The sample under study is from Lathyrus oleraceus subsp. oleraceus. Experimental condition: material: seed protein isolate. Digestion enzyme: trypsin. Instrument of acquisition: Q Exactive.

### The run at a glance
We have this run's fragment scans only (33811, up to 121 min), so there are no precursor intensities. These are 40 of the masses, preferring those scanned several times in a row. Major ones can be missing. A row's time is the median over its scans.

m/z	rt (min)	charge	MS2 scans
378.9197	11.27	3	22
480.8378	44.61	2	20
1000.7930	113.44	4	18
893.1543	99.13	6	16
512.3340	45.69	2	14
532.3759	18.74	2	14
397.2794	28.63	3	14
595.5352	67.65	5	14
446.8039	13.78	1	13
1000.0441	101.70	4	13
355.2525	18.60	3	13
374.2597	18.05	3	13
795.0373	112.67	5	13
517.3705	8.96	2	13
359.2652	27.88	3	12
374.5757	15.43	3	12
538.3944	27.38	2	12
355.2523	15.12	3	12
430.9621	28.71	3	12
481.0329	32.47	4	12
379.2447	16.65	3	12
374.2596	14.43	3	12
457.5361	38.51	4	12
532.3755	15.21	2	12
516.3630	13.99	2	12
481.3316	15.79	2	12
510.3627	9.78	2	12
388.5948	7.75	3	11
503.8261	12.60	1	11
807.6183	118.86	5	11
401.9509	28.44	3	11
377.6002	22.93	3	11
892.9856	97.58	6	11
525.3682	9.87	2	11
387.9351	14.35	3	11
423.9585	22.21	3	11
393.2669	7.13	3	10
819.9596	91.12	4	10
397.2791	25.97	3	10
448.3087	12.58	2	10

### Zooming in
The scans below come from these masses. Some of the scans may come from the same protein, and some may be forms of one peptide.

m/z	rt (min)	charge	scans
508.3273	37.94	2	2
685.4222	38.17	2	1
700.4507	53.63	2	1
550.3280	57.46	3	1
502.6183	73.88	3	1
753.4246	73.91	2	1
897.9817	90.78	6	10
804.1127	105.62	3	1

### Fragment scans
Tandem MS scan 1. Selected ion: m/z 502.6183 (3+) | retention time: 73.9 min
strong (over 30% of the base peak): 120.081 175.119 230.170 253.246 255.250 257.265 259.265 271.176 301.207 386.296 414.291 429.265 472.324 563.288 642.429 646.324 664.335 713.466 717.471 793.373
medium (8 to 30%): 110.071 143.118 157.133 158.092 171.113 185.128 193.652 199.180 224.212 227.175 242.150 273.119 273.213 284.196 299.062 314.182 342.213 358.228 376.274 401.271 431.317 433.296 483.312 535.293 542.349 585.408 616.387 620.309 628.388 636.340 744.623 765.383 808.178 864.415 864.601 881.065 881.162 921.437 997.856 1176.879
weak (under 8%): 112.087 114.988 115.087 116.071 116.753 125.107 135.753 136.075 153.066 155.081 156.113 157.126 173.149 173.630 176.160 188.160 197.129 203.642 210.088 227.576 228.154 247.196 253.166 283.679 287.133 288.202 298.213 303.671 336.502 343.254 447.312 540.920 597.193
Matches: {"[+229.1629]-AIC[+45.9877]TEAGLLALR": "90%"}
Annotated peaks: R-NH3 immonium at 112.087, GL-CO internal at 143.118, LA-CO internal at 157.133, y1-NH3 at 158.092, GL internal at 171.113, y1 at 175.119, LA internal at 185.128, LL-CO internal at 199.180, LL internal at 227.175, y4-NH3 2+ at 228.154, intact tag at 230.170, AGL internal at 242.150, y2-NH3 at 271.176, a1 at 273.213, GLL internal at 284.196, y2 at 288.202, LLA internal at 298.213, b1 at 301.207, y3-NH3 at 342.213, a2 at 386.296, b2 at 414.291, y4 at 472.324, a3 at 535.293, b3 at 563.288, y5 at 585.408, a4 at 636.340, y6 at 642.429, b4-H2O at 646.324, b4 at 664.335, y7 at 713.466, a5 at 765.383, b5 at 793.373, b6 at 864.415, b7 at 921.437

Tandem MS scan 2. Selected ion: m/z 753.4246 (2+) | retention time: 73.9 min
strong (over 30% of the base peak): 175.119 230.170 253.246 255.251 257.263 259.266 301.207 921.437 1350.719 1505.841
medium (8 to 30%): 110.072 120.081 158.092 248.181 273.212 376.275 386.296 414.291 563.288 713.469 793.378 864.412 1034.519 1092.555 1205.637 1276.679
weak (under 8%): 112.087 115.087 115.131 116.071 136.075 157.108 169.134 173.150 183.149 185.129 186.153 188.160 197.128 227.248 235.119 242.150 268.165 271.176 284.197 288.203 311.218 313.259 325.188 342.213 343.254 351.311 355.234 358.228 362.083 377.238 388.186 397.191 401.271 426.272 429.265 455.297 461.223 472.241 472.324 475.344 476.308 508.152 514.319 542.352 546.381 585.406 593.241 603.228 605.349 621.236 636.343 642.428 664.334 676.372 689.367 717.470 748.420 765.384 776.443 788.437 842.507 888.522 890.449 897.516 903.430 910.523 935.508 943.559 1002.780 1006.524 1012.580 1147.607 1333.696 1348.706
Same neutral mass as scan 1, in a different charge state and at about the same time. The peaks in common include scan 1's b6, b7, y1, y2, y4, y5, y6 and y7.
Matches: {"[+229.1629]-AIC[+45.9877]TEAGLLALR": "90%"}
Annotated peaks: R-NH3 immonium at 112.087, y1-H2O at 157.108, y1-NH3 at 158.092, y1 at 175.119, intact tag at 230.170, AGL internal at 242.150, y2-NH3 at 271.176, a1 at 273.212, GLL internal at 284.197, y2 at 288.203, b1 at 301.207, y3-NH3 at 342.213, AGLL internal at 355.234, a2 at 386.296, b2 at 414.291, y4-NH3 at 455.297, y4 at 472.324, b3 at 563.288, y5 at 585.406, a4 at 636.343, y6 at 642.428, b4 at 664.334, y7 at 713.469, a5 at 765.384, b5 at 793.378, y8 at 842.507, b6 at 864.412, b7-H2O at 903.430, b7 at 921.437, y9 at 943.559, a8 at 1006.524, b8 at 1034.519, y10 at 1092.555, b9 at 1147.607, y11 at 1205.637, precursor at 1505.841

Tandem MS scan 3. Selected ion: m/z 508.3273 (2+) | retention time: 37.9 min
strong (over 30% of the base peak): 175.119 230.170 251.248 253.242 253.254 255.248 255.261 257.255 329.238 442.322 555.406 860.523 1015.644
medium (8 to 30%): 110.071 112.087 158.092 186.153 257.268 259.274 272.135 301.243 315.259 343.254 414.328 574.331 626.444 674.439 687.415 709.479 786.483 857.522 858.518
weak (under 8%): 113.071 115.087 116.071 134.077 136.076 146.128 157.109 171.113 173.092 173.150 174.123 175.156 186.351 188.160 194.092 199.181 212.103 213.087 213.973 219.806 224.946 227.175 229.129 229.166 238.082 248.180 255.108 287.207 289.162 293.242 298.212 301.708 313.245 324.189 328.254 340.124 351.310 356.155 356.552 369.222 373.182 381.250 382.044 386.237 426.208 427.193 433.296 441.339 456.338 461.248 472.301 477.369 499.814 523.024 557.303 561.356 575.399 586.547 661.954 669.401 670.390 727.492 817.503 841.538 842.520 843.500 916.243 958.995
Matches: {"[TMT6plex]-VILATNR": "99%"}
Annotated peaks: R-NH3 immonium at 112.087, y1-H2O at 157.109, y1-NH3 at 158.092, y1 at 175.119, intact tag at 230.170, y2-NH3 at 272.135, y2 at 289.162, ILA internal at 298.212, a1 at 301.243, b1 at 329.238, y3-NH3 at 373.182, a2 at 414.328, b2 at 442.322, y4 at 461.248, precursor-NH3 2+ at 499.814, b3 at 555.406, y5-NH3 at 557.303, y5 at 574.331, b4 at 626.444, y6-H2O at 669.401, y6-NH3 at 670.390, y6 at 687.415, b5-H2O at 709.479, b5 at 727.492, b6 at 841.538, precursor at 1015.644

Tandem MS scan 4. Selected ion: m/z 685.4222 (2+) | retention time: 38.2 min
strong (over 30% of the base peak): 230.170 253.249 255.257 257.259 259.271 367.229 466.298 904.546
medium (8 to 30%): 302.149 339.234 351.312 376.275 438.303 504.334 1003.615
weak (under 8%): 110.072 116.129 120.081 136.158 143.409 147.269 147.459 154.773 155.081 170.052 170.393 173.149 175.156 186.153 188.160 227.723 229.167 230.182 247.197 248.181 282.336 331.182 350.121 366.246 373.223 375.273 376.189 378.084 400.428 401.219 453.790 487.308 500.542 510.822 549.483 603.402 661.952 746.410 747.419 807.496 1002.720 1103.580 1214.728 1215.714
Matches: {"[TMT6plex]-HVPGFVQK[TMT6plex]": "99%"}
Annotated peaks: H immonium at 110.072, F immonium at 120.081, PG internal at 155.081, intact tag at 230.170, PGF internal at 302.149, a1 at 339.234, b1 at 367.229, y1 at 376.275, VPGF internal at 401.219, a2 at 438.303, b2 at 466.298, y2-NH3 at 487.308, y2 at 504.334, y3 at 603.402, y5 at 807.496, y6 at 904.546, y7 at 1003.615

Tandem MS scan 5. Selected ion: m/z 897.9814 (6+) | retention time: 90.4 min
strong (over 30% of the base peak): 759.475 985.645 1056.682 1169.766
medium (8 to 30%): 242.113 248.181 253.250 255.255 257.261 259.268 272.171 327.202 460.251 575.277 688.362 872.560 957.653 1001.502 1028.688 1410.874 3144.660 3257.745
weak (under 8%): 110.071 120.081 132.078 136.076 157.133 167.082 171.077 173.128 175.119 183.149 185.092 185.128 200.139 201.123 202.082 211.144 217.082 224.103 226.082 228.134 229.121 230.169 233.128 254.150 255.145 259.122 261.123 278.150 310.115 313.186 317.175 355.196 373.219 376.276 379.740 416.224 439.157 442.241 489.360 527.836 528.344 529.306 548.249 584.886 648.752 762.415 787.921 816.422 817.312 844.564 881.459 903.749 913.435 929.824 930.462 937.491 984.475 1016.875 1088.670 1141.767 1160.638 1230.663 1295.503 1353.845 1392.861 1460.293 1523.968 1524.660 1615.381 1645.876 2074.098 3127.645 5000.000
Matches: unassigned

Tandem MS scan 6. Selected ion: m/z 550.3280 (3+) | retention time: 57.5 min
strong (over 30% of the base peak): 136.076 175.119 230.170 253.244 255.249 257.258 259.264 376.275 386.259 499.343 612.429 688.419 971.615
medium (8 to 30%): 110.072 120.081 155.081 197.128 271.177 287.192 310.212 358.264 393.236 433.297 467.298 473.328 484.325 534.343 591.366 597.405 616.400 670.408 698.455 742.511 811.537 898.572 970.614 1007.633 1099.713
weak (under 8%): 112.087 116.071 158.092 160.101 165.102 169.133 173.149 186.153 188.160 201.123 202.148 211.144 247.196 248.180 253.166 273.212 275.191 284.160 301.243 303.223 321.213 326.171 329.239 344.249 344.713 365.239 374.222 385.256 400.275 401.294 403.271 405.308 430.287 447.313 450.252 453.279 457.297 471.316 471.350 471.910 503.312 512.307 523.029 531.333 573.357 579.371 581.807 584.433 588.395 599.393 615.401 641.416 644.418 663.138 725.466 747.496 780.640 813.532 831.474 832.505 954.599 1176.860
Matches: {"[TMT6plex]-GVILYGEPGTGK[TMT6plex]": "99%"}
Annotated peaks: Y immonium at 136.076, intact tag at 230.170, b1 at 287.192, y5 2+ at 344.713, a2 at 358.264, y1 at 376.275, b2 at 386.259, y2 at 433.297, a3 at 471.350, b3 at 499.343, y3 at 534.343, y4-H2O at 573.357, a4 at 584.433, y4 at 591.366, b4 at 612.429, y5-H2O at 670.408, y5 at 688.419, b6 at 832.505

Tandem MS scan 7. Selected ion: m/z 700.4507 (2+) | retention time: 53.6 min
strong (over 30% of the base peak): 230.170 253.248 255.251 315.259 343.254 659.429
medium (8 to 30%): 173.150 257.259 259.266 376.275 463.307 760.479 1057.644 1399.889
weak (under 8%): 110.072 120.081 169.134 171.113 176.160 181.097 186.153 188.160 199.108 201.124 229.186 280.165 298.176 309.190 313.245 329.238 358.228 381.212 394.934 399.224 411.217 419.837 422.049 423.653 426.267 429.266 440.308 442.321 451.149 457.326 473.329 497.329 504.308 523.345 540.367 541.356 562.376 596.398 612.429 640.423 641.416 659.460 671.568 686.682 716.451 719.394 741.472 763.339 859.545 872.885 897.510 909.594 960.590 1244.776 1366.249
Matches: {"[TMT6plex]-LPTVTPVSK[TMT6plex]": "99%"}
Annotated peaks: intact tag at 230.170, PTV-H2O internal at 280.165, PTV internal at 298.176, a1 at 315.259, b1 at 343.254, y1 at 376.275, PTVT internal at 399.224, b2 at 440.308, y2 at 463.307, b3-H2O at 523.345, b3 at 541.356, y3 at 562.376, a4 at 612.429, b4 at 640.423, y4-H2O at 641.416, y4 at 659.429, b5 at 741.472, y5 at 760.479, y6 at 859.545, y7 at 960.590, y8 at 1057.644, precursor at 1399.889

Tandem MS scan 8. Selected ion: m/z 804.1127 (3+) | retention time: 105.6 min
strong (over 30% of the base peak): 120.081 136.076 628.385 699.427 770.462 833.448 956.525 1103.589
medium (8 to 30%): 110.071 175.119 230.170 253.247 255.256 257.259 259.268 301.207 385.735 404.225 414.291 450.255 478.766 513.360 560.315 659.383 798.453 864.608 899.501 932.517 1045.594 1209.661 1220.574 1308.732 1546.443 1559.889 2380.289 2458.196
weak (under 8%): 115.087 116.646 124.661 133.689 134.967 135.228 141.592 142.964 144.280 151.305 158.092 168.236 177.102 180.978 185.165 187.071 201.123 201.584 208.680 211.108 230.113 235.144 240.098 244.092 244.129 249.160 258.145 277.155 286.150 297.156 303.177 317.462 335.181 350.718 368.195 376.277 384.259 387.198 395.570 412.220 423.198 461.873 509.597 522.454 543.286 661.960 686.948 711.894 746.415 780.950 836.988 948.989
Matches: {"[TMT6plex]-AIVDAAEGFVYLVSSVGVTGAR": "99%"}
Annotated peaks: F immonium at 120.081, Y immonium at 136.076, y1-NH3 at 158.092, y1 at 175.119, DA internal at 187.071, VT internal at 201.123, TGA internal at 230.113, intact tag at 230.170, SVG internal at 244.129, YL-CO internal at 249.160, GVT internal at 258.145, YL internal at 277.155, y3-NH3 at 286.150, b1 at 301.207, y3 at 303.177, y4-NH3 at 387.198, y4 at 404.225, b2 at 414.291, b3 at 513.360, y6-NH3 at 543.286, y6 at 560.315, b4 at 628.385, y7 at 659.383, b5 at 699.427, y8 at 746.415, b6 at 770.462, y9 at 833.448, b7 at 899.501, y10 at 932.517, b8 at 956.525, y11 at 1045.594, b9 at 1103.589

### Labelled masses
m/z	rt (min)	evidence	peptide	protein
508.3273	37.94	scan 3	[TMT6plex]-VILATNR	26S proteasome regulatory subunit 4 A (A0A9D4W3D9)
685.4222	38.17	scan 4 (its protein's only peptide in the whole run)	[TMT6plex]-HVPGFVQK[TMT6plex]	Glutaredoxin-dependent peroxiredoxin (A0A9D5AXF8) (rests on one peptide)
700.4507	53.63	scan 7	[TMT6plex]-LPTVTPVSK[TMT6plex]	26S proteasome regulatory subunit 4 A (A0A9D4W3D9)
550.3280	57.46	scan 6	[TMT6plex]-GVILYGEPGTGK[TMT6plex]	26S proteasome regulatory subunit 4 A (A0A9D4W3D9)
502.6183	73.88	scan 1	[+229.1629]-AIC[+45.9877]TEAGLLALR	26S proteasome regulatory subunit 4 A (A0A9D4W3D9)
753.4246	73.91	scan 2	[+229.1629]-AIC[+45.9877]TEAGLLALR	26S proteasome regulatory subunit 4 A (A0A9D4W3D9)
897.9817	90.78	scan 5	not assigned	-
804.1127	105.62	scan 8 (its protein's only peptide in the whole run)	[TMT6plex]-AIVDAAEGFVYLVSSVGVTGAR	CTPxI (A0A9D4XQU6) (rests on one peptide)

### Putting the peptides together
- Scans 1, 2, 3, 6 and 7: 4 peptides of 26S proteasome regulatory subunit 4 A (KIW84_061794, A0A9D4W3D9). These scans cover residues 55-63, 227-238, 333-339 and 403-414 of its 446 residues.